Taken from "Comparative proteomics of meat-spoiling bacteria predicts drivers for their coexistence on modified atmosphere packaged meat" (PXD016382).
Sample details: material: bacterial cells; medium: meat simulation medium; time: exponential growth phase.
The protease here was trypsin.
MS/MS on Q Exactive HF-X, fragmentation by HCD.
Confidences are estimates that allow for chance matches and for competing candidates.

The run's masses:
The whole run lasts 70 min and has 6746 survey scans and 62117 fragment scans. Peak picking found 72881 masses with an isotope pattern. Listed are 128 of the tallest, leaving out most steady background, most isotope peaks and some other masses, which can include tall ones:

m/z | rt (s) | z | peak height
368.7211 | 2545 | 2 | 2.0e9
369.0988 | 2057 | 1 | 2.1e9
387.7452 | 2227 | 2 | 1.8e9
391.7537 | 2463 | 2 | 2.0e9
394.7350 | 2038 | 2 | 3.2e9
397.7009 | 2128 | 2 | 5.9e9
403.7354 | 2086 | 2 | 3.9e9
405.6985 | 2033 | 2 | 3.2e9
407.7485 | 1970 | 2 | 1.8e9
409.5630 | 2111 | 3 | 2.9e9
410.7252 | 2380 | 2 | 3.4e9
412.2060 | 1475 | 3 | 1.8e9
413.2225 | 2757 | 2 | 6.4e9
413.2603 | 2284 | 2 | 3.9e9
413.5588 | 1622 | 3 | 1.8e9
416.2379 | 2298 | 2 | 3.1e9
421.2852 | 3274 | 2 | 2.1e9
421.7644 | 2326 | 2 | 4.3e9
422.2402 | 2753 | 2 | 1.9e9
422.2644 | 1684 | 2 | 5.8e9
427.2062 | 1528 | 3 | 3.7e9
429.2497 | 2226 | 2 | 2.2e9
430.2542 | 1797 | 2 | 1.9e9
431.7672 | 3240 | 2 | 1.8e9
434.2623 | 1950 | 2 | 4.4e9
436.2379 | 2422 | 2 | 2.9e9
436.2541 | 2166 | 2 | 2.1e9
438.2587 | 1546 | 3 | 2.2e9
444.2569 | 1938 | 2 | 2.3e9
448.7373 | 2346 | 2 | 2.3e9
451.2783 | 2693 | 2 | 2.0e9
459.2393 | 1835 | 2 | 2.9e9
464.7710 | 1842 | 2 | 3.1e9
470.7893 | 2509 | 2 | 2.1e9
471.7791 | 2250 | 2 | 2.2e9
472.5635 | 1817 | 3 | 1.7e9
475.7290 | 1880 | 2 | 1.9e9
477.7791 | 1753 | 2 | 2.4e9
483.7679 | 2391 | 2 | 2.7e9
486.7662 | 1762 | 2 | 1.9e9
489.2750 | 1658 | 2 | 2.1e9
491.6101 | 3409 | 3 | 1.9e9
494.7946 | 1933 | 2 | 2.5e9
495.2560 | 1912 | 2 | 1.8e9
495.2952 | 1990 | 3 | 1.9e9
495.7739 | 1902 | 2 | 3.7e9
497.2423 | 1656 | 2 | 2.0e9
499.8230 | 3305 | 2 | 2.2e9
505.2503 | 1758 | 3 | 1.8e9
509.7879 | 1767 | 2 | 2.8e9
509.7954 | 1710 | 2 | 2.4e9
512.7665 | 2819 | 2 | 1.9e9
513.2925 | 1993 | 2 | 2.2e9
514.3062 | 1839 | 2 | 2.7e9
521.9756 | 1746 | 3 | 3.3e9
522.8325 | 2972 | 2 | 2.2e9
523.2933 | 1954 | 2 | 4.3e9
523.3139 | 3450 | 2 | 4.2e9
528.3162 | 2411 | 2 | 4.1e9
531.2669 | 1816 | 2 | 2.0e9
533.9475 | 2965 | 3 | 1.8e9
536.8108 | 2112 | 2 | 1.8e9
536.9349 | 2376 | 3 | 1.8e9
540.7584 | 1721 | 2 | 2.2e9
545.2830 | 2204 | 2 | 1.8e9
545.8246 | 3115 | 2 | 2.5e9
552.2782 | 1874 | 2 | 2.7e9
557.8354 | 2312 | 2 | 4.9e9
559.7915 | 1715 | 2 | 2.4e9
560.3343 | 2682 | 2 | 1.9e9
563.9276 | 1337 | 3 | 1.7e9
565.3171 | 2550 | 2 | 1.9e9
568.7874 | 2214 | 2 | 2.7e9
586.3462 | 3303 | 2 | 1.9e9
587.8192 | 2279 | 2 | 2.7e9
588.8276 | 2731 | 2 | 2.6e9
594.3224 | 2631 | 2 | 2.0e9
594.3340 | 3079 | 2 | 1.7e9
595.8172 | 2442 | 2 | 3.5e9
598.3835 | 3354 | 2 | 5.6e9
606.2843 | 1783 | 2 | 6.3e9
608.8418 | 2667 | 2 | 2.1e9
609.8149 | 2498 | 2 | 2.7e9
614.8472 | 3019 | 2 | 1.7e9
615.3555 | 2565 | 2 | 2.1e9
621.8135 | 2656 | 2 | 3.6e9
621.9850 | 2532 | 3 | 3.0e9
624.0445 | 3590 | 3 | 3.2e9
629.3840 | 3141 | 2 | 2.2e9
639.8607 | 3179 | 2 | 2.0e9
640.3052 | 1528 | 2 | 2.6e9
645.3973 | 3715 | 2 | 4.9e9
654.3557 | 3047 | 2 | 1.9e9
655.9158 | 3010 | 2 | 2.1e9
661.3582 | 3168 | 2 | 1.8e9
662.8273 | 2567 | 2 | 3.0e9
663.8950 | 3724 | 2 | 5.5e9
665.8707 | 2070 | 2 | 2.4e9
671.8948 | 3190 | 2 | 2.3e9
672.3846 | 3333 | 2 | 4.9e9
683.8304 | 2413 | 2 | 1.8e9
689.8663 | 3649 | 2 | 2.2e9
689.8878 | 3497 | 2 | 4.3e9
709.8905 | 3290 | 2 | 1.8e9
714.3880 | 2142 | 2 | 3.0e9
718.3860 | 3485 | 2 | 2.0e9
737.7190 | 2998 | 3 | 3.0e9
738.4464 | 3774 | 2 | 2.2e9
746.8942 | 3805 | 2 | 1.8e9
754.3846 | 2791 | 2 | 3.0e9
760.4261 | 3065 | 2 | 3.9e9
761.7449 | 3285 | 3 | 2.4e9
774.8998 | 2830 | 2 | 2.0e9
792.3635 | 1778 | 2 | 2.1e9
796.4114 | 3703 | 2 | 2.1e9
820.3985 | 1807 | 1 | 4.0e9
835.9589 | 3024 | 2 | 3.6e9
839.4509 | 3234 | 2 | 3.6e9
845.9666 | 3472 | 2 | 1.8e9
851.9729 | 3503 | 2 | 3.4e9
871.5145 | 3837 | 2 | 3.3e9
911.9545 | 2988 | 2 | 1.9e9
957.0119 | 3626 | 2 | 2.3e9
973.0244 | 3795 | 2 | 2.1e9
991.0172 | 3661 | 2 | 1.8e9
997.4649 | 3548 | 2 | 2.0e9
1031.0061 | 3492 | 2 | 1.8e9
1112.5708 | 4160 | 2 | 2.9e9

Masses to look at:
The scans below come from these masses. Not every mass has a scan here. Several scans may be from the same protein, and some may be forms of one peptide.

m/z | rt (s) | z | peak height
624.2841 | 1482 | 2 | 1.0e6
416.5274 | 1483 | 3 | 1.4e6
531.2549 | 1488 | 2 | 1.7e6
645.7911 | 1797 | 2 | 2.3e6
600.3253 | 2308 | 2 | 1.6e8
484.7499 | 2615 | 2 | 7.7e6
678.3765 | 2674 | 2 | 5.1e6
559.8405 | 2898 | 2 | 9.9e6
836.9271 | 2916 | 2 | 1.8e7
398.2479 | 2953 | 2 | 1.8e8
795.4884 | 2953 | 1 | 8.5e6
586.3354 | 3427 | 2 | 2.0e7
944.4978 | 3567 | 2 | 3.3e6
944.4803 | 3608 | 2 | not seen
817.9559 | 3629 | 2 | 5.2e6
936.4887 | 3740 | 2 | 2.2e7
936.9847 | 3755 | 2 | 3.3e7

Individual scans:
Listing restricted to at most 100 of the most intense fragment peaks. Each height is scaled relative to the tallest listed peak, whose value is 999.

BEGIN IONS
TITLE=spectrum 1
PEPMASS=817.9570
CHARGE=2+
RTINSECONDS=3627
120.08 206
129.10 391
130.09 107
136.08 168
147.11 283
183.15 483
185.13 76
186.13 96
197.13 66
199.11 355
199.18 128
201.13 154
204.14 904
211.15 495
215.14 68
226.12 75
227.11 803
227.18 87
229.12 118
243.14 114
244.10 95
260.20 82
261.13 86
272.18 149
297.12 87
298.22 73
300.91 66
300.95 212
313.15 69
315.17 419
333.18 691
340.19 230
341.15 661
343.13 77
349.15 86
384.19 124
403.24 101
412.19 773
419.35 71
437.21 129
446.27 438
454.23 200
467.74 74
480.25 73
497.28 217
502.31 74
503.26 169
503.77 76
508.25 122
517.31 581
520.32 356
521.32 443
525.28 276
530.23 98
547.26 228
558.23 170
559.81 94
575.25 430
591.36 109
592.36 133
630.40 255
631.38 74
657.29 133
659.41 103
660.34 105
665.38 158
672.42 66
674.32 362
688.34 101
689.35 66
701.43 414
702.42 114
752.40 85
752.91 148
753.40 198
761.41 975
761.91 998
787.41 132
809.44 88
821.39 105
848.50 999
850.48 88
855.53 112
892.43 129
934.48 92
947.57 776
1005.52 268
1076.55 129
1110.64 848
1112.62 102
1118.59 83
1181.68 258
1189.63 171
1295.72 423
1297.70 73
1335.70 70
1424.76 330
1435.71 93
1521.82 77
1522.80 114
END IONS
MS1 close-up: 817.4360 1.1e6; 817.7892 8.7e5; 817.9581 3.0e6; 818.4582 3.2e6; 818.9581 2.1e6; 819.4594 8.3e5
Leading candidate: IPENAYVFALAIEGK, probability 0.99
From: Ribosomal RNA large subunit methyltransferase H (rlmH, A0A2R8A4B3)
Ions assigned: 120.08: F immonium | 129.10: y1-H2O | 130.09: y1-NH3 | 136.08: Y immonium | 147.11: y1 | 183.15: a2 | 185.13: int AL | 186.13: y2-H2O | 199.11: int PE-CO | 204.14: y2 | 211.15: b2 | 215.14: int IE-CO | 227.11: int PE | 243.14: int IE | 244.10: int EN | 298.22: int LAI | 315.17: y3-H2O | 333.18: y3 | 340.19: b3 | 341.15: int PEN | 349.15: int NAY | 403.24: int FALA | 412.19: int PENA | 437.21: b4-NH3 | 446.27: y4 | 454.23: b4 | 497.28: a5 | 508.25: b5-NH3 | 517.31: y5 | 525.28: b5 | 575.25: int PENAY | 630.40: y6 | 674.32: int PENAYV | 688.34: b6 | 701.43: y7 | 752.40: y14-H2O(2+) | 761.41: y14(2+) | 761.91: y14(2+) M+1 | 787.41: b7 | 809.44: precursor-NH3(2+) | 848.50: y8 | 934.48: b8 | 947.57: y9 | 1005.52: b9 | 1110.64: y10 | 1118.59: b10 | 1181.68: y11 | 1189.63: b11 | 1295.72: y12 | 1424.76: y13 | 1521.82: y14

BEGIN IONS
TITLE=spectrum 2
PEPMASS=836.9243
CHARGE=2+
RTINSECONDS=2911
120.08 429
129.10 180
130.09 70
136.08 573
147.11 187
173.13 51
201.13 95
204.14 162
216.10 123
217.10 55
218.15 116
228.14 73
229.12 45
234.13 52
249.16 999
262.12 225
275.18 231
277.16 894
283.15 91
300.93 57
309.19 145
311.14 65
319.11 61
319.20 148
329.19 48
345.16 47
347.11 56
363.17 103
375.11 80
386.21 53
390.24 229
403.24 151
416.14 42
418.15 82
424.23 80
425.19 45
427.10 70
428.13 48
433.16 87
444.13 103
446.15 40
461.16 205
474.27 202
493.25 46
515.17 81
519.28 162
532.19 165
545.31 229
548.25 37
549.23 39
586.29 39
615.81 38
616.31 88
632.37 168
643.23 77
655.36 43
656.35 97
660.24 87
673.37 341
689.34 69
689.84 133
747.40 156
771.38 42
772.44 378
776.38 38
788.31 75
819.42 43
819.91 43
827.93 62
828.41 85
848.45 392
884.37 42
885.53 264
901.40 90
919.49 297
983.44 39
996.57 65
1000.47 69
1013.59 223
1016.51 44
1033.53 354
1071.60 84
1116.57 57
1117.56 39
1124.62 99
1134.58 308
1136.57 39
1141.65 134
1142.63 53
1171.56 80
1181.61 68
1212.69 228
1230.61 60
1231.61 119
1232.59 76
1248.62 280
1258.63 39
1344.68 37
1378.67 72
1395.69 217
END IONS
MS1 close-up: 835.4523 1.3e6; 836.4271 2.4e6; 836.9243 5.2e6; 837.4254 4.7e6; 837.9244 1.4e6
Leading candidate: LYFNTNATDLEATAK as its M+1 isotope, probability 0.99
From: Uncharacterized protein (CKN69_01855, A0A2R7ZZF6)
Ions assigned: 120.08: F immonium | 129.10: y1-H2O | 130.09: y1-NH3 | 136.08: Y immonium | 147.11: y1 | 201.13: y2-NH3 | 216.10: int NT | 218.15: y2 | 229.12: int DL | 234.13: int FN-CO | 249.16: a2 | 262.12: int FN | 277.16: b2 | 283.15: int YF-CO | 311.14: int YF | 319.20: y3 | 345.16: int FNT-H2O | 363.17: int FNT | 390.24: y4 | 424.23: b3 | 425.19: int YFN | 519.28: y5 | 615.81: y12-H2O(2+) | 616.31: y12-NH3(2+) | 632.37: y6 | 689.34: y13-H2O(2+) | 689.84: y13-NH3(2+) | 747.40: y7 | 848.45: y8 | 919.49: y9 | 1016.51: y10-NH3 | 1033.53: y10 | 1116.57: y11-H2O | 1117.56: y11-NH3 | 1134.58: y11 | 1230.61: y12-H2O | 1231.61: y12-NH3 | 1248.62: y12 | 1378.67: y13-NH3 | 1395.69: y13

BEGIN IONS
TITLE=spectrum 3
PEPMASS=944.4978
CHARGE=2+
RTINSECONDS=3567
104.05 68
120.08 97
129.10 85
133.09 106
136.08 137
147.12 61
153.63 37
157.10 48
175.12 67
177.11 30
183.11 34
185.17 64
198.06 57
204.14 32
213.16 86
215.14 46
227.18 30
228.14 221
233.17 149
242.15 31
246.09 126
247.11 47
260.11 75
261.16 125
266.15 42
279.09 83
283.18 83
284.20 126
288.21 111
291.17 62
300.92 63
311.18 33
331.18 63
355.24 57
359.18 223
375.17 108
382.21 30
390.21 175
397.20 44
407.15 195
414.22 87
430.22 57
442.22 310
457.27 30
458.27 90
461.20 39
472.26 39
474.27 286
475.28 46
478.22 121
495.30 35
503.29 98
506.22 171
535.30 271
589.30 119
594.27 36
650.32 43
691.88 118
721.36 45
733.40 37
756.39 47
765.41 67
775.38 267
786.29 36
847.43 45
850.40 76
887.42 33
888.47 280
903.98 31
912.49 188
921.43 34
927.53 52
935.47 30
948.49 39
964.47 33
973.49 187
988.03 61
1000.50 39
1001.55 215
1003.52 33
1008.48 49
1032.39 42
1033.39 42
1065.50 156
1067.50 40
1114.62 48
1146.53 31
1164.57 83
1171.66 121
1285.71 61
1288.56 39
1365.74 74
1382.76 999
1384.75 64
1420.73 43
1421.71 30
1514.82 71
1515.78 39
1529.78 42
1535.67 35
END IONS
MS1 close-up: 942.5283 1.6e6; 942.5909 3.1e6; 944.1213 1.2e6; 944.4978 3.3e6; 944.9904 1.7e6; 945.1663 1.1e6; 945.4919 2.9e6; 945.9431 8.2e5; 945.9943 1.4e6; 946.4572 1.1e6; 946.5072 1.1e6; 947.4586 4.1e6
Leading candidate: VGAMM[Oxidation]PNGLIIWDGELR, probability 0.80; alternatively VGAMM[Oxidation]PNGLLIWDGELR, probability 0.05
Leucine and isoleucine cannot be told apart here.
From: tRNA-binding protein (CKN69_08360, A0A7Z8CXZ6)
Ions assigned for the first candidate: 104.05: M immonium | 129.10: a2 | 157.10: b2 | 175.12: y1 | 227.18: int LI | 228.14: b3 | 260.11: int GAM | 279.09: int MM[Oxidation] | 284.20: int GLI | 288.21: y2 | 331.18: a4 | 359.18: b4 | 382.21: int PNGL | 407.15: int GAMM[Oxidation] | 442.22: b5-CH4SO | 474.27: y4 | 478.22: a5 | 495.30: int PNGLI | 506.22: b5 | 589.30: y5 | 691.88: y12(2+) | 733.40: y13-CH4SO(2+) | 756.39: y13-H2O(2+) | 765.41: y13(2+) | 775.38: y6 | 887.42: b9 | 888.47: y7 | 912.49: precursor-CH4SO(2+) | 935.47: precursor-H2O(2+) | 1001.55: y8 | 1171.66: y10 | 1285.71: y11 | 1365.74: y12-NH3 | 1382.76: y12 | 1529.78: y13

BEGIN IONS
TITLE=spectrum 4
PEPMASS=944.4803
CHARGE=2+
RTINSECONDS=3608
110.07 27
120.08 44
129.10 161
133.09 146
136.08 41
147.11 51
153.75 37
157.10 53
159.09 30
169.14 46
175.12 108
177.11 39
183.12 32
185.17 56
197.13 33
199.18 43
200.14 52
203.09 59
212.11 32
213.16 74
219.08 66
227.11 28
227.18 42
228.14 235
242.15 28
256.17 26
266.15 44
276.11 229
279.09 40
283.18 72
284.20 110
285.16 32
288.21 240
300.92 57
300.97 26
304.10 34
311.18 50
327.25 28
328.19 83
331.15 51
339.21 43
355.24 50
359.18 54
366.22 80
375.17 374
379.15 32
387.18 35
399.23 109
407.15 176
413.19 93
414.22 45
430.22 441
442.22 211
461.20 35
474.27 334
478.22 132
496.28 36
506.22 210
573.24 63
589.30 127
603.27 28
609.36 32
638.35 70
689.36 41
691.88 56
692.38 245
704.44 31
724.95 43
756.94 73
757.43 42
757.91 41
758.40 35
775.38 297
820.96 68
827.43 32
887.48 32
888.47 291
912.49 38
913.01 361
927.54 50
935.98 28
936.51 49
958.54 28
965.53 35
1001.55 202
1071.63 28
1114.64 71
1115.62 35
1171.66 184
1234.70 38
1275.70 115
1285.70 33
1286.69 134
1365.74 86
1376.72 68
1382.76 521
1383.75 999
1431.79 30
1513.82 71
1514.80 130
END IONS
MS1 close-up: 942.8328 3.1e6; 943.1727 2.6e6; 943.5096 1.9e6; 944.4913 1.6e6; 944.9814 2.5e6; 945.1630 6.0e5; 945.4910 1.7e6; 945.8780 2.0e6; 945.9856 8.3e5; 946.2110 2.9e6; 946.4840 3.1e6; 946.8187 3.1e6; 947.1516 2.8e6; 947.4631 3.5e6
Leading candidate: VGAM[Oxidation]MPNGLIIWDGELR, probability 0.70; alternatively VGAM[Oxidation]MPNGLLIWDGELR, probability 0.10; alternatively VGAMM[Oxidation]PNGLIIWDGELR, probability 0.05
From: tRNA-binding protein (CKN69_08360, A0A7Z8CXZ6)
Ions assigned for the first candidate: 129.10: a2 | 157.10: b2 | 159.09: W immonium | 175.12: y1 | 200.14: a3 | 228.14: b3 | 276.11: int GAM[Oxidation] | 284.20: int GLI | 285.16: int NGL | 288.21: y2 | 311.18: b4-CH4SO | 375.17: b4 | 407.15: int GAM[Oxidation]M | 442.22: b5-CH4SO | 474.27: y4 | 478.22: a5 | 506.22: b5 | 589.30: y5 | 603.27: b6 | 691.88: y12(2+) | 775.38: y6 | 888.47: y7 | 912.49: precursor-CH4SO(2+) | 935.98: precursor-NH3(2+) | 936.51: b10-CH4SO | 1001.55: y8 | 1114.64: y9 | 1171.66: y10 | 1285.70: y11 | 1365.74: y12-NH3 | 1382.76: y12

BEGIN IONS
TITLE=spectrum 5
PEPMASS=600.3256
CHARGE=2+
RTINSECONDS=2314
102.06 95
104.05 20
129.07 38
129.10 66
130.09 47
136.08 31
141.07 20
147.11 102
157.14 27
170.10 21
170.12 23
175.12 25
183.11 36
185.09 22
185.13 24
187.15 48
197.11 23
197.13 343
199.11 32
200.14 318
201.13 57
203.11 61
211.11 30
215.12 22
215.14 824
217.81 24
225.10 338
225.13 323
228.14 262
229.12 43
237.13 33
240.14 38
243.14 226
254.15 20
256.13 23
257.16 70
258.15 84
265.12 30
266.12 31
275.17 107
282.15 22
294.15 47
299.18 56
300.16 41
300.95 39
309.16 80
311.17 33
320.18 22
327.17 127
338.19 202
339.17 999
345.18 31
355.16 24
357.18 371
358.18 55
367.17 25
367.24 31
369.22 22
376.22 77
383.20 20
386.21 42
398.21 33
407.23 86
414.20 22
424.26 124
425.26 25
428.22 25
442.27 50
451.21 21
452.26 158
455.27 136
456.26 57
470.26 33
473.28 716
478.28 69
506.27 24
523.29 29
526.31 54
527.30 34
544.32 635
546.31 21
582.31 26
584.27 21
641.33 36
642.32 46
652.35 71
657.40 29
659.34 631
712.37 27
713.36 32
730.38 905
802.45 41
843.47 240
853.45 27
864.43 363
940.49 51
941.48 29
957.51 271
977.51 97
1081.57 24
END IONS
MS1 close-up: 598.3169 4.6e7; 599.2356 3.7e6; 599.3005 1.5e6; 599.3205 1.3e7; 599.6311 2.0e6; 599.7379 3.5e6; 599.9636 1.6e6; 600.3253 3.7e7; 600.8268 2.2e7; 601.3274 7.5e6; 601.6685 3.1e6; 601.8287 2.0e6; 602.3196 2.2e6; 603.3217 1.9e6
Leading candidate: ELNLADAPTQK, probability 0.99
From: tRNA-binding protein (CKN69_08360, A0A7Z8CXZ6)
Ions assigned: 102.06: a1 | 129.10: y1-H2O | 130.09: y1-NH3 | 147.11: y1 | 157.14: int LA-CO | 185.13: int LA | 199.11: int PT | 200.14: int LN-CO | 215.14: a2 | 225.13: b2-H2O | 228.14: int LN | 243.14: b2 | 257.16: y2-H2O | 258.15: y2-NH3 | 275.17: y2 | 299.18: int NLA | 300.16: int LAD | 309.16: int PTQ-H2O | 327.17: int PTQ | 339.17: b3-H2O | 355.16: int ADAP | 357.18: b3 | 376.22: y3 | 398.21: int APTQ | 414.20: int NLAD | 442.27: a4 | 452.26: b4-H2O | 455.27: y4-H2O | 470.26: b4 | 473.28: y4 | 523.29: b5-H2O | 526.31: y5-H2O | 544.32: y5 | 641.33: y6-H2O | 642.32: y6-NH3 | 659.34: y6 | 712.37: y7-H2O | 713.36: y7-NH3 | 730.38: y7 | 843.47: y8 | 940.49: y9-NH3 | 957.51: y9

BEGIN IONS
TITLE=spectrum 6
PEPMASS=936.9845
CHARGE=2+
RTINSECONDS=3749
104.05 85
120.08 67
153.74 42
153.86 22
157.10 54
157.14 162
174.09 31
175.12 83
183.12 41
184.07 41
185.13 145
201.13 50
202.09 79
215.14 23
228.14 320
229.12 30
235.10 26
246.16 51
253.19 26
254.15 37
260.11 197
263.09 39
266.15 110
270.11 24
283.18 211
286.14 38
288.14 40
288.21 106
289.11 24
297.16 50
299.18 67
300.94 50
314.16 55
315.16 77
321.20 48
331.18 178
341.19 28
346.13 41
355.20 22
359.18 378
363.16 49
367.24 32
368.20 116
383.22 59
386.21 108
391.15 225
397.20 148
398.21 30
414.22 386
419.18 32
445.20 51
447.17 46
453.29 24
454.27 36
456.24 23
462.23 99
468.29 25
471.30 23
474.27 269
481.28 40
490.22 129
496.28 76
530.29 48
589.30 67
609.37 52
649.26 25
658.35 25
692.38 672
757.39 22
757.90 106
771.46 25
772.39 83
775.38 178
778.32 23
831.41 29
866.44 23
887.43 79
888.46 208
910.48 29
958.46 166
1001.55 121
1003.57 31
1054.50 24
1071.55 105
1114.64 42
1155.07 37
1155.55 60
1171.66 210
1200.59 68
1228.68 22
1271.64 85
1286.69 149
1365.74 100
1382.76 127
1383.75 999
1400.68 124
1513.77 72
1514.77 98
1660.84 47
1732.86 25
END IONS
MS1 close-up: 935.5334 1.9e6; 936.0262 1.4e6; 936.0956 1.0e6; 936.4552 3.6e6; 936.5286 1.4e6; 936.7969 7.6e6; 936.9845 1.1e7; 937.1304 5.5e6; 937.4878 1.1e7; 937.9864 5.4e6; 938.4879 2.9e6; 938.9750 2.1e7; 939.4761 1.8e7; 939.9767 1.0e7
Leading candidate: VGAMMPN[Deamidated]GLIIWDGELR, probability 0.85; alternatively VGAMMPN[Deamidated]GLLIWDGELR, probability 0.15
Leucine and isoleucine cannot be told apart here.
From: tRNA-binding protein (CKN69_08360, A0A7Z8CXZ6)
Ions assigned for the first candidate: 104.05: M immonium | 157.10: b2 | 175.12: y1 | 228.14: b3 | 235.10: int MM-CO | 260.11: int GAM | 263.09: int MM | 270.11: int PN[Deamidated]G | 286.14: int N[Deamidated]GL | 288.21: y2 | 331.18: a4 | 359.18: b4 | 391.15: int GAMM | 462.23: a5 | 474.27: y4 | 490.22: b5 | 496.28: int PN[Deamidated]GLI | 589.30: y5 | 609.37: int PN[Deamidated]GLII | 692.38: y12(2+) | 757.90: y13(2+) | 775.38: y6 | 888.46: y7 | 1001.55: y8 | 1114.64: y9 | 1171.66: y10 | 1286.69: y11 | 1365.74: y12-H2O | 1383.75: y12 | 1514.77: y13

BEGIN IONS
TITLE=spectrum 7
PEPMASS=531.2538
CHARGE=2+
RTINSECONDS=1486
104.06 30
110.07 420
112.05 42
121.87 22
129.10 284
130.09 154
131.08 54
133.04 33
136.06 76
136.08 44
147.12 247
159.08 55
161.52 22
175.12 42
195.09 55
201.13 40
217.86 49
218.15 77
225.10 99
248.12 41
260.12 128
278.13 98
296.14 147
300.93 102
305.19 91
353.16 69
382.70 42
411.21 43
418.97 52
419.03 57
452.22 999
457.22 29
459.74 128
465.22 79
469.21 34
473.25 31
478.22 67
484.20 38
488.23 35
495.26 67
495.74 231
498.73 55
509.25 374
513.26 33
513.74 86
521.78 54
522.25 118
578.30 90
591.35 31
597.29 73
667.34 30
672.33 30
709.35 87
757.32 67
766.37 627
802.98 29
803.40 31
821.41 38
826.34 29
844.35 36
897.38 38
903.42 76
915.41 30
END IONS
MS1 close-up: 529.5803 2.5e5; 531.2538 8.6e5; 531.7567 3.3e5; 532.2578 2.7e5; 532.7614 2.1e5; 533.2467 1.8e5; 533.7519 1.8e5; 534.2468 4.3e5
Leading candidate: ASHGMIC[Carbamidomethyl]SAK, probability 0.99
From: tRNA-binding protein (CKN69_08360, A0A7Z8CXZ6)
Ions assigned: 104.06: M immonium | 110.07: H immonium | 129.10: y1-H2O | 130.09: y1-NH3 | 131.08: a2 | 133.04: C(cam) immonium | 147.12: y1 | 159.08: b2 | 195.09: int HG | 201.13: y2-NH3 | 218.15: y2 | 225.10: int SH | 278.13: b3-H2O | 296.14: b3 | 305.19: y3 | 353.16: b4 | 452.22: y8(2+) | 465.22: y4 | 484.20: b5 | 495.74: y9(2+) | 522.25: precursor-H2O(2+) | 578.30: y5 | 597.29: b6 | 709.35: y6 | 757.32: b7 | 766.37: y7 | 826.34: b8-H2O | 844.35: b8 | 897.38: b9-H2O | 903.42: y8

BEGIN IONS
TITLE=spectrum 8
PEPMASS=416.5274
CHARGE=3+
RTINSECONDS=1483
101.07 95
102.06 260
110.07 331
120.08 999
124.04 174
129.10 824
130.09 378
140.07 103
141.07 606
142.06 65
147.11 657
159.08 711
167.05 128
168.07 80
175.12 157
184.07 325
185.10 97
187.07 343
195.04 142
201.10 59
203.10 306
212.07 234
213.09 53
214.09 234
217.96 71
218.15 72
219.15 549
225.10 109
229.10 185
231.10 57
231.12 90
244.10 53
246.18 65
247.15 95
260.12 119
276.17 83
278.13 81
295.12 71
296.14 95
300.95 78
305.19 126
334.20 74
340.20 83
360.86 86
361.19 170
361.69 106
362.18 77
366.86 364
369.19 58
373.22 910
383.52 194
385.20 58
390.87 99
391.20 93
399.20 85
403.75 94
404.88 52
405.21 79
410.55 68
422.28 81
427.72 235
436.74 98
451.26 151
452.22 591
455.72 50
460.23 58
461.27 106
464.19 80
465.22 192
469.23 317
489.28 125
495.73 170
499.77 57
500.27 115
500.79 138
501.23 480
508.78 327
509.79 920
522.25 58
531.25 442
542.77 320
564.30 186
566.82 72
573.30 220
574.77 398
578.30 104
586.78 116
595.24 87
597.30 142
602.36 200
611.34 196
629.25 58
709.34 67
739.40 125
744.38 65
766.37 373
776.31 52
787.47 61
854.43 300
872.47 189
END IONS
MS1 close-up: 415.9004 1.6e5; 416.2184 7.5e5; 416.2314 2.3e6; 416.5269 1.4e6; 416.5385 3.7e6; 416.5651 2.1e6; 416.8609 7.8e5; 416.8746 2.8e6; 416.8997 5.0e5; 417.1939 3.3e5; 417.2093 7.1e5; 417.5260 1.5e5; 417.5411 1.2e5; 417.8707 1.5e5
Compared with scan 7, the neutral mass is about 186.07 Da heavier. Recurring here: that scan's y2, y3, y4, y5, y6, y7, y8(2+) and y9(2+).
Leading candidate: GEASHGMIC[Carbamidomethyl]SAK, probability 0.99
From: tRNA-binding protein (CKN69_08360, A0A7Z8CXZ6)
Ions assigned: 102.06: E immonium | 110.07: H immonium | 129.10: y1-H2O | 130.09: y1-NH3 | 147.11: y1 | 159.08: a2 | 187.07: b2 | 218.15: y2 | 278.13: int ASH-H2O | 296.14: int ASH | 305.19: y3 | 452.22: y8(2+) | 464.19: b5-H2O | 465.22: y4 | 495.73: y9(2+) | 522.25: y10-H2O(2+) | 531.25: y10(2+) | 578.30: y5 | 586.78: y11-H2O(2+) | 709.34: y6 | 766.37: y7

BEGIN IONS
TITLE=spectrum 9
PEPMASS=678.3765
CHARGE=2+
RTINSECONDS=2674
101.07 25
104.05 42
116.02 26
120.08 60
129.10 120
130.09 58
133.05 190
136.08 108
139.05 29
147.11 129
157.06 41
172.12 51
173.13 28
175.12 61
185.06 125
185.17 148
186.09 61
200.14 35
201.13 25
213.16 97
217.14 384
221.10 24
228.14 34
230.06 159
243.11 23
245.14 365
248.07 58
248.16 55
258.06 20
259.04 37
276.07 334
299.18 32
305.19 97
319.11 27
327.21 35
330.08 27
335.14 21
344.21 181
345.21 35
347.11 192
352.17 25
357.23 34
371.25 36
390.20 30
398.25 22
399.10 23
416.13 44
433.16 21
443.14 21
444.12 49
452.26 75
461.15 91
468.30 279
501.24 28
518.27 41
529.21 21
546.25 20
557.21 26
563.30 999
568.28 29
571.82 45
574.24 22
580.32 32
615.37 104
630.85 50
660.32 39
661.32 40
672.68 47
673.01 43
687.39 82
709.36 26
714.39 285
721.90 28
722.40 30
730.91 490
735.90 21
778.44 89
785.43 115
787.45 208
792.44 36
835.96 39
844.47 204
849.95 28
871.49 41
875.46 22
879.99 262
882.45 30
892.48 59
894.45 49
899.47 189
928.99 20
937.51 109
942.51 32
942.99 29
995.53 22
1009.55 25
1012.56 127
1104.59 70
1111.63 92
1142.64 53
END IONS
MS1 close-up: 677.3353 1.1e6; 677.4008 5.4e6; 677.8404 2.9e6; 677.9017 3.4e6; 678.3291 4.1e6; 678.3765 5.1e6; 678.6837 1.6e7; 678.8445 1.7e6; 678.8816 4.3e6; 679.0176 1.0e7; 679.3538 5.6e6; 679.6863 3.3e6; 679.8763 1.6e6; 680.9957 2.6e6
Leading candidate: MIVLNAPVQQDK, probability 0.90
From: Uncharacterized protein (CKN69_01855, A0A2R7ZZF6)
Ions assigned: 101.07: Q immonium | 104.05: M immonium | 129.10: y1-H2O | 130.09: y1-NH3 | 147.11: y1 | 217.14: a2 | 245.14: b2 | 299.18: int LNA | 327.21: int VLN | 344.21: b3 | 390.20: y3 | 398.25: int VLNA | 501.24: y4-NH3 | 518.27: y4 | 568.28: int PVQQD | 714.39: y6 | 722.40: b7-NH3 | 785.43: y7 | 882.45: y8-NH3 | 899.47: y8 | 995.53: y9-NH3 | 1012.56: y9 | 1111.63: y10
Likely also present: C[Carbamidomethyl]DANISLRPIGQEQFGTK, 3+, precursor 678.68. Ions: 248.16: y2 | 276.07: b2 | 305.19: y3 | 347.11: b3 | 452.26: y4 | 461.15: b4 | 574.24: b5 | 580.32: y5 | 709.36: y6 | 894.45: y8 | 1104.59: y10

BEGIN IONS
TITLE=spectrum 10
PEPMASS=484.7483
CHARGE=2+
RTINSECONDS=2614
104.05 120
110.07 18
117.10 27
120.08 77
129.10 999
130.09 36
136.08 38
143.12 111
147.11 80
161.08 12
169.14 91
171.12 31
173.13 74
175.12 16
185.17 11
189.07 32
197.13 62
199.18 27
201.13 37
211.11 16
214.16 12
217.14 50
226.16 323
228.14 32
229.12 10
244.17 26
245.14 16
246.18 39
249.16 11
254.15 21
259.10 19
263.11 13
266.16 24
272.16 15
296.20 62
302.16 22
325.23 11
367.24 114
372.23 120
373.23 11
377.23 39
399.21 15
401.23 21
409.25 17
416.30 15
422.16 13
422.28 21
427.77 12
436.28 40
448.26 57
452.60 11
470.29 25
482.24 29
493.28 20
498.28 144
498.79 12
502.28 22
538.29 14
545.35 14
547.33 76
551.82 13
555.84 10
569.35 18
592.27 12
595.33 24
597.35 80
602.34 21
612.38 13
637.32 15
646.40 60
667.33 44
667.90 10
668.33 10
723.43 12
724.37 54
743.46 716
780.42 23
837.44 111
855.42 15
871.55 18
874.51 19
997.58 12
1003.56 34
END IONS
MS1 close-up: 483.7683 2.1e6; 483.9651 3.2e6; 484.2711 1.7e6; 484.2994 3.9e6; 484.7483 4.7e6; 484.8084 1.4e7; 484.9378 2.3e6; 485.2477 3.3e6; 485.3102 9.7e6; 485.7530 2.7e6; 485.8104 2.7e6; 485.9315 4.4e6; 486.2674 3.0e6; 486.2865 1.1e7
Leading candidate: MGIEEYVK, probability 0.90
From: Ribosomal RNA large subunit methyltransferase H (rlmH, A0A2R8A4B3)
Ions assigned: 104.05: M immonium | 129.10: y1-H2O | 130.09: y1-NH3 | 136.08: Y immonium | 147.11: y1 | 161.08: a2 | 189.07: b2 | 246.18: y2 | 302.16: b3 | 409.25: y3 | 538.29: y4 | 667.33: y5 | 780.42: y6 | 837.44: y7
Likely also present: LMEIGSYR, 2+, precursor 484.75. Ions: 175.12: y1 | 245.14: b2 | 482.24: y4 | 595.33: y5 | 724.37: y6 | 855.42: y7

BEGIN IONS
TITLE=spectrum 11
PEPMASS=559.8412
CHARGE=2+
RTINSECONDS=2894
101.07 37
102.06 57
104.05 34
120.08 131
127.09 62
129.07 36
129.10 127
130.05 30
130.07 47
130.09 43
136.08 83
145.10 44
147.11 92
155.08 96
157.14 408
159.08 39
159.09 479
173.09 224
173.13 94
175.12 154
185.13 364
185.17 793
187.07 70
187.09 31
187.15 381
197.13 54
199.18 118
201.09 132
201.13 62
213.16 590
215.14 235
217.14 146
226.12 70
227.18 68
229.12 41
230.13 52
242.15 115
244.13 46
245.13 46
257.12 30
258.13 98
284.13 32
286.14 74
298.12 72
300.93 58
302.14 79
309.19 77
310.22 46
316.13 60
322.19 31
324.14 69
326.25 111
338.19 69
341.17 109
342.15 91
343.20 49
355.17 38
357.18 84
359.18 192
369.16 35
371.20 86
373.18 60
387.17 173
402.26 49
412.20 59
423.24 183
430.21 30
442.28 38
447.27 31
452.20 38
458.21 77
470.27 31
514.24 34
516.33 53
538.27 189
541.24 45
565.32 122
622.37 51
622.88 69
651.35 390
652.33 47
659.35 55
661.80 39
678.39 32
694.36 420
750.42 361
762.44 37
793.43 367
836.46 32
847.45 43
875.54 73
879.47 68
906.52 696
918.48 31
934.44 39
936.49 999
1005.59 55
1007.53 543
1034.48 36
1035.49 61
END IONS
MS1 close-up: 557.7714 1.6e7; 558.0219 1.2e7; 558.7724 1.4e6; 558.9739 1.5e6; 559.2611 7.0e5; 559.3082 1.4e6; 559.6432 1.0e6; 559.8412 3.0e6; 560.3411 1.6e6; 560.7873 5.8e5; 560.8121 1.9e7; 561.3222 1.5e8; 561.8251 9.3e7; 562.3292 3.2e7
Leading candidate: LVLVEQVYR, probability 0.99
From: Ribosomal RNA large subunit methyltransferase H (rlmH, A0A2R8A4B3)
Ions assigned: 101.07: Q immonium | 102.06: E immonium | 136.08: Y immonium | 175.12: y1 | 185.17: a2 | 213.16: b2 | 326.25: b3 | 338.19: y2 | 357.18: int VEQ | 470.27: int LVEQ | 565.32: y4 | 694.36: y5 | 793.43: y6 | 906.52: y7 | 1005.59: y8

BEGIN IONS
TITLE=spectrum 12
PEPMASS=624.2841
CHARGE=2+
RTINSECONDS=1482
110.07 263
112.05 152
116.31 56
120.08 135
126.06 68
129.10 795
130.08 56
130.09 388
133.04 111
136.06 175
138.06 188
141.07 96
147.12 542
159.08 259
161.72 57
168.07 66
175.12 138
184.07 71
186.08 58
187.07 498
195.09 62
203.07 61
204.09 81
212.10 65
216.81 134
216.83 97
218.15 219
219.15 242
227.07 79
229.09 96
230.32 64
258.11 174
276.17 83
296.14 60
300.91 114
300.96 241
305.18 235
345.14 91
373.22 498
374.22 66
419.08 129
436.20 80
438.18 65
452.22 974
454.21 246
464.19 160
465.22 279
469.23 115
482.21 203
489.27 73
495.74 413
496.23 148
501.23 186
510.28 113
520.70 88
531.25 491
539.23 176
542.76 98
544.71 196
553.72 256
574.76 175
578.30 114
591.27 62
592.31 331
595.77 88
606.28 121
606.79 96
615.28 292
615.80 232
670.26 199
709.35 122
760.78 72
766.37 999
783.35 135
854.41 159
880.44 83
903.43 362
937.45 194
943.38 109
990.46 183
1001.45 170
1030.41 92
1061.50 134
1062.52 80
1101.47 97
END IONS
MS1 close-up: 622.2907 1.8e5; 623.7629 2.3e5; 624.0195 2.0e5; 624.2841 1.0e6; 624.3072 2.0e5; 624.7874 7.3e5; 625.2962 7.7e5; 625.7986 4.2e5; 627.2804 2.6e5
The same neutral mass as scan 8, in a different charge state and at about the same time. Recurring here: that scan's y3, y4, y5, y6, y7, y8(2+), y9(2+) and y10(2+).
Leading candidate: GEASHGMIC[Carbamidomethyl]SAK, probability 0.90
From: tRNA-binding protein (CKN69_08360, A0A7Z8CXZ6)
Ions assigned: 110.07: H immonium | 129.10: y1-H2O | 130.09: y1-NH3 | 133.04: C(cam) immonium | 147.12: y1 | 159.08: a2 | 187.07: b2 | 195.09: int HG | 218.15: y2 | 258.11: b3 | 296.14: int ASH | 305.18: y3 | 345.14: b4 | 452.22: y8(2+) | 454.21: a5 | 464.19: b5-H2O | 465.22: y4 | 482.21: b5 | 495.74: y9(2+) | 531.25: y10(2+) | 539.23: b6 | 578.30: y5 | 595.77: y11(2+) | 615.28: precursor-H2O(2+) | 670.26: b7 | 709.35: y6 | 766.37: y7 | 783.35: b8 | 903.43: y8 | 943.38: b9 | 990.46: y9 | 1030.41: b10 | 1061.50: y10 | 1101.47: b11
Likely also present: VFM[Oxidation]DQTHPTR, 2+, precursor 624.30. Ions: 175.12: y1 | 276.17: y2 | 373.22: y3 | 510.28: y4 | 854.41: y7 | 1001.45: y8

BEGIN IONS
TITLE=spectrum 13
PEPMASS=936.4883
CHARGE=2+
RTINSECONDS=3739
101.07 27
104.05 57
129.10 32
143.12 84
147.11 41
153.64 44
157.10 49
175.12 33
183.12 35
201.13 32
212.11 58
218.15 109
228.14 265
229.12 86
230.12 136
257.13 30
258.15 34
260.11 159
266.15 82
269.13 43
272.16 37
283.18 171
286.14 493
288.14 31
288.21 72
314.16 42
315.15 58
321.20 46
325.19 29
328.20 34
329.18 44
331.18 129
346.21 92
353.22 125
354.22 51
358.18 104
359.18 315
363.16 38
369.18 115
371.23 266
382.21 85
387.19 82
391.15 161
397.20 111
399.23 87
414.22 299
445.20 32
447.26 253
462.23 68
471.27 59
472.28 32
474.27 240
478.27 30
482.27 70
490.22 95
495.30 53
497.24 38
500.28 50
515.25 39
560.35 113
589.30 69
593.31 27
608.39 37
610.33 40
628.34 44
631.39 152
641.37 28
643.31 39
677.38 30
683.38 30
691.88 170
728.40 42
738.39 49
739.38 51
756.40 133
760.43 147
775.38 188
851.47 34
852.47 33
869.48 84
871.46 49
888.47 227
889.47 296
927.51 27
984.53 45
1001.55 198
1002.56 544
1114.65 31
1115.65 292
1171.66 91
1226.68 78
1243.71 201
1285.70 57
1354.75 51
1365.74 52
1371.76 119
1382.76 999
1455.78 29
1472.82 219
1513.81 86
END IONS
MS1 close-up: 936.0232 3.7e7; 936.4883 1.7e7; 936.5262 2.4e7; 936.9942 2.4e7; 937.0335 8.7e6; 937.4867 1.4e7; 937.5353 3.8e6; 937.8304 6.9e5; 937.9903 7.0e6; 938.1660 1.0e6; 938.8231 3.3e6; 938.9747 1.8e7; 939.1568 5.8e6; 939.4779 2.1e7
Relative to scan 6, this peptide measures about 0.99 Da lighter. The peaks in common include scan 6's y1, y2, y4, y5, y6, y7, y8 and y10. Moved by the same mass, divided by the ion's charge: that scan's y11 to 1285.70, y12 to 1382.76, y12(2+) to 691.88, y13 to 1513.81.
Leading candidate: VGAMMPNGLIIWDGELR, probability 0.90; alternatively VGAMMPNGLLIWDGELR, probability 0.10
Leucine and isoleucine cannot be told apart here.
From: tRNA-binding protein (CKN69_08360, A0A7Z8CXZ6)
Ions assigned for the first candidate: 104.05: M immonium | 129.10: a2 | 157.10: b2 | 175.12: y1 | 228.14: b3 | 260.11: int GAM | 269.13: int PNG | 288.21: y2 | 331.18: a4 | 359.18: b4 | 382.21: int PNGL | 391.15: int GAMM | 462.23: a5 | 474.27: y4 | 490.22: b5 | 495.30: int PNGLI | 589.30: y5 | 608.39: int PNGLII | 691.88: y12(2+) | 775.38: y6 | 888.47: y7 | 984.53: y8-NH3 | 1001.55: y8 | 1171.66: y10 | 1285.70: y11 | 1365.74: y12-NH3 | 1382.76: y12 | 1513.81: y13
Likely also present: IDGITQQILEEALTQAK, 2+, precursor 936.03. Ions: 147.11: y1 | 218.15: y2 | 229.12: b2 | 286.14: b3 | 346.21: y3 | 399.23: b4 | 447.26: y4 | 500.28: b5 | 560.35: y5 | 628.34: b6 | 631.39: y6 | 756.40: b7 | 760.43: y7 | 869.48: b8 | 889.47: y8 | 1002.56: y9 | 1115.65: y10 | 1243.71: y11 | 1371.76: y12 | 1472.82: y13

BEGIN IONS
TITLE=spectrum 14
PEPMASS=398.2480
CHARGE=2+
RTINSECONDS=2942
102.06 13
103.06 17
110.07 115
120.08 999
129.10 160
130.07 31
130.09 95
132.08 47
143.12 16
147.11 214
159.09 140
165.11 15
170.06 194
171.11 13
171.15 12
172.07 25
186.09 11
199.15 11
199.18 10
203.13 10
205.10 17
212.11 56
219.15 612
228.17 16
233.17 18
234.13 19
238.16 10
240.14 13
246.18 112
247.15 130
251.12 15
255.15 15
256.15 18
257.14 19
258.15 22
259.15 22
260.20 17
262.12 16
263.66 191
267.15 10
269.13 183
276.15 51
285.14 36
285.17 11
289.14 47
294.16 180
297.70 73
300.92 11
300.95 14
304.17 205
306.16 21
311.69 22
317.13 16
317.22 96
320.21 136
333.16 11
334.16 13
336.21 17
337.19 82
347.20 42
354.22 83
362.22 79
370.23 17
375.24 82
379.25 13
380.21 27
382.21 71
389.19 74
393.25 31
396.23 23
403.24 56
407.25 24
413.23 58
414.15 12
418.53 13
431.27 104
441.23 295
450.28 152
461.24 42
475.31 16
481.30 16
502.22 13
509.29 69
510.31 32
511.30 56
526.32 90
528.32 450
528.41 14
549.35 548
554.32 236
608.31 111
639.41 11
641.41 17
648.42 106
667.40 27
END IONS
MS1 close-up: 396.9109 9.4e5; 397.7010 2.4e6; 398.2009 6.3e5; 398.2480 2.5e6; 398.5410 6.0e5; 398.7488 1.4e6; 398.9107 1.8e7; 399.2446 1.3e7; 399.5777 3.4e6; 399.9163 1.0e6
Leading candidate: FVVGFVK, probability 0.99
From: tRNA-binding protein (CKN69_08360, A0A7Z8CXZ6)
Ions assigned: 120.08: F immonium | 129.10: y1-H2O | 130.09: y1-NH3 | 147.11: y1 | 219.15: a2 | 228.17: y2-H2O | 246.18: y2 | 247.15: b2 | 304.17: int VGF | 375.24: y3-H2O | 393.25: y3 | 403.24: b4 | 450.28: y4 | 549.35: y5 | 648.42: y6
Likely also present: GVHFILPNGIK, 3+, precursor 398.91. Ions: 260.20: y2 | 294.16: b3 | 317.22: y3 | 431.27: y4 | 441.23: b4 | 528.32: y5 | 554.32: b5 | 641.41: y6 | 667.40: b6

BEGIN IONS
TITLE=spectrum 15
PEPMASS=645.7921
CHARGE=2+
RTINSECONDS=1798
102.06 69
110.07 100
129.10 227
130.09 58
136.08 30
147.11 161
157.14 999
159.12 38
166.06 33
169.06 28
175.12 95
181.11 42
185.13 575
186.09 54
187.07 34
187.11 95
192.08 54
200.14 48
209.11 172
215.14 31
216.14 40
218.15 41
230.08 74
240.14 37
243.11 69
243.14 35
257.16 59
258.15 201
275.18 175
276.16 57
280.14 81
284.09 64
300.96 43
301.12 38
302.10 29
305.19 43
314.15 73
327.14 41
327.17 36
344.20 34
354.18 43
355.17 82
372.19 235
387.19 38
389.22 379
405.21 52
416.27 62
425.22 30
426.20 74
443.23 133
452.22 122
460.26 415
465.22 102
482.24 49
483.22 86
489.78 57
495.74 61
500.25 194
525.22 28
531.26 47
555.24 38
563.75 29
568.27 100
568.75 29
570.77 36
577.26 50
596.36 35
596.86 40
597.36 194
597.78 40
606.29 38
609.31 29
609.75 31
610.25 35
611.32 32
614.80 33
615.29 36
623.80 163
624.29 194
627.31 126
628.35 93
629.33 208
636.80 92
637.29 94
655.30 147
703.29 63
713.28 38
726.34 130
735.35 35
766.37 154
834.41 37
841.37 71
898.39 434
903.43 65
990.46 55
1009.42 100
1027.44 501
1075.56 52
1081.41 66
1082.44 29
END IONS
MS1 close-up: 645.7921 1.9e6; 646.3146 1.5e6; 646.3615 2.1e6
Leading candidate: [Carbamyl]-GEASHGMIC[Carbamidomethyl]SAK, probability 0.35; alternatively other, probability 0.65
From: tRNA-binding protein (CKN69_08360, A0A7Z8CXZ6), if the peptide is right
Ions assigned: 102.06: E immonium | 110.07: H immonium | 129.10: y1-H2O | 130.09: y1-NH3 | 147.11: y1 | 200.14: y2-H2O | 218.15: y2 | 230.08: b2 | 301.12: b3 | 305.19: y3 | 452.22: y8(2+) | 465.22: y4 | 495.74: y9(2+) | 525.22: b5 | 531.26: y10(2+) | 713.28: b7 | 766.37: y7 | 903.43: y8 | 990.46: y9

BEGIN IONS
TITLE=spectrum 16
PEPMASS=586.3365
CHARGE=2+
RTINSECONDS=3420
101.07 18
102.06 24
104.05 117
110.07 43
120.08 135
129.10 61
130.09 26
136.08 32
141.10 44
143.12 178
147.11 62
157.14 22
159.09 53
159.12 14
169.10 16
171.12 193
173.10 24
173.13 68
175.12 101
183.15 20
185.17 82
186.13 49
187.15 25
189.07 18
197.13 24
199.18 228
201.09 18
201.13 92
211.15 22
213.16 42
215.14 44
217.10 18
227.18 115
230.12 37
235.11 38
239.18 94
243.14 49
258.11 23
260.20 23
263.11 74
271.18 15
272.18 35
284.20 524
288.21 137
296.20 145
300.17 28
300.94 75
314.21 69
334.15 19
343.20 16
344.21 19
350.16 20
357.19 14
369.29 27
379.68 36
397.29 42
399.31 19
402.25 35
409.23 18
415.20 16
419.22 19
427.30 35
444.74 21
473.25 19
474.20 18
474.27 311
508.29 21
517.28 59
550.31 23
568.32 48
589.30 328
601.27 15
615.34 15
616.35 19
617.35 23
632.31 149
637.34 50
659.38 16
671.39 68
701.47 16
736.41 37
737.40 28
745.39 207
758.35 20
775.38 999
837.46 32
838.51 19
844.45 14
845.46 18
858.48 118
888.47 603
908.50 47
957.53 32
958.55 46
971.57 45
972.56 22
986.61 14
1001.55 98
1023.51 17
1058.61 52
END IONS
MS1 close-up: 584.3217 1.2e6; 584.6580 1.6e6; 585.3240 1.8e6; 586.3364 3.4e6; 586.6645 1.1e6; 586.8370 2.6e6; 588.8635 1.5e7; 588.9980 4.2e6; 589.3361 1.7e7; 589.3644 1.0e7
Relative to scan 13, this peptide measures about 700.30 Da lighter. Shared peaks include that scan's y1, y2, y4, y5, y6, y7 and y8.
Leading candidate: GLIIWDGELR, probability 0.85; alternatively GLLIWDGELR, probability 0.15
Leucine and isoleucine cannot be told apart here.
From: tRNA-binding protein (CKN69_08360, A0A7Z8CXZ6)
Ions assigned for the first candidate: 102.06: E immonium | 143.12: a2 | 159.09: W immonium | 171.12: b2 | 175.12: y1 | 199.18: int LI-CO | 215.14: int EL-CO | 227.18: int LI | 243.14: int EL | 271.18: y2-NH3 | 284.20: b3 | 288.21: y2 | 369.29: a4 | 379.68: y6-NH3(2+) | 397.29: b4 | 444.74: y7(2+) | 474.27: y4 | 589.30: y5 | 775.38: y6 | 888.47: y7 | 1001.55: y8

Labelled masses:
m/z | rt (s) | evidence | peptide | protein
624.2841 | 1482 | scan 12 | GEASHGMIC[Carbamidomethyl]SAK | tRNA-binding protein (A0A7Z8CXZ6)
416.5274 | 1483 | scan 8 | GEASHGMIC[Carbamidomethyl]SAK | tRNA-binding protein (A0A7Z8CXZ6)
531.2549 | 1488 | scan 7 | ASHGMIC[Carbamidomethyl]SAK | tRNA-binding protein (A0A7Z8CXZ6)
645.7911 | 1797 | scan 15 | [Carbamyl]-GEASHGMIC[Carbamidomethyl]SAK (only a guess) | tRNA-binding protein (A0A7Z8CXZ6), if the peptide is right
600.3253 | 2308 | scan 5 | ELNLADAPTQK | tRNA-binding protein (A0A7Z8CXZ6)
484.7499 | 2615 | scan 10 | MGIEEYVK | rlmH
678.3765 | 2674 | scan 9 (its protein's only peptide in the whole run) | MIVLNAPVQQDK | Uncharacterized protein (A0A2R7ZZF6) (rests on one peptide)
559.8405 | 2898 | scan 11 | LVLVEQVYR | rlmH
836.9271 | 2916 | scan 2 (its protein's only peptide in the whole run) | LYFNTNATDLEATAK as its M+1 isotope | Uncharacterized protein (A0A2R7ZZF6) (rests on one peptide)
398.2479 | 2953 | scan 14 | FVVGFVK | tRNA-binding protein (A0A7Z8CXZ6)
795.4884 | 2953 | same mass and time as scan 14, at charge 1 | FVVGFVK | tRNA-binding protein (A0A7Z8CXZ6)
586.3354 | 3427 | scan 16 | GLIIWDGELR | tRNA-binding protein (A0A7Z8CXZ6)
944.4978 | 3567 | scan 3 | VGAMM[Oxidation]PNGLIIWDGELR (I or L uncertain) | tRNA-binding protein (A0A7Z8CXZ6)
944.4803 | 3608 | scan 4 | VGAM[Oxidation]MPNGLIIWDGELR (site uncertain) | tRNA-binding protein (A0A7Z8CXZ6)
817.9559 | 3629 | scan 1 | IPENAYVFALAIEGK | rlmH
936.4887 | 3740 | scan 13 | VGAMMPNGLIIWDGELR | tRNA-binding protein (A0A7Z8CXZ6)
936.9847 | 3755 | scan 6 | VGAMMPN[Deamidated]GLIIWDGELR | tRNA-binding protein (A0A7Z8CXZ6)

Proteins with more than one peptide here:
- Scans 1, 10 and 11: 3 peptides of Ribosomal RNA large subunit methyltransferase H (rlmH, A0A2R8A4B3). These scans cover residues 18-25, 67-81 and 139-147 of its 159 residues.
- Scans 2 and 9: 2 peptides of Uncharacterized protein (CKN69_01855, A0A2R7ZZF6). These scans cover residues 1-12 and 37-51 of its 73 residues.
- Scans 3, 4, 5, 6, 7, 8, 12, 13, 14 and 16: 6 peptides of tRNA-binding protein (CKN69_08360, A0A7Z8CXZ6). These scans cover residues 96-102 and 146-185 of its 204 residues. Scan 15 may belong here too.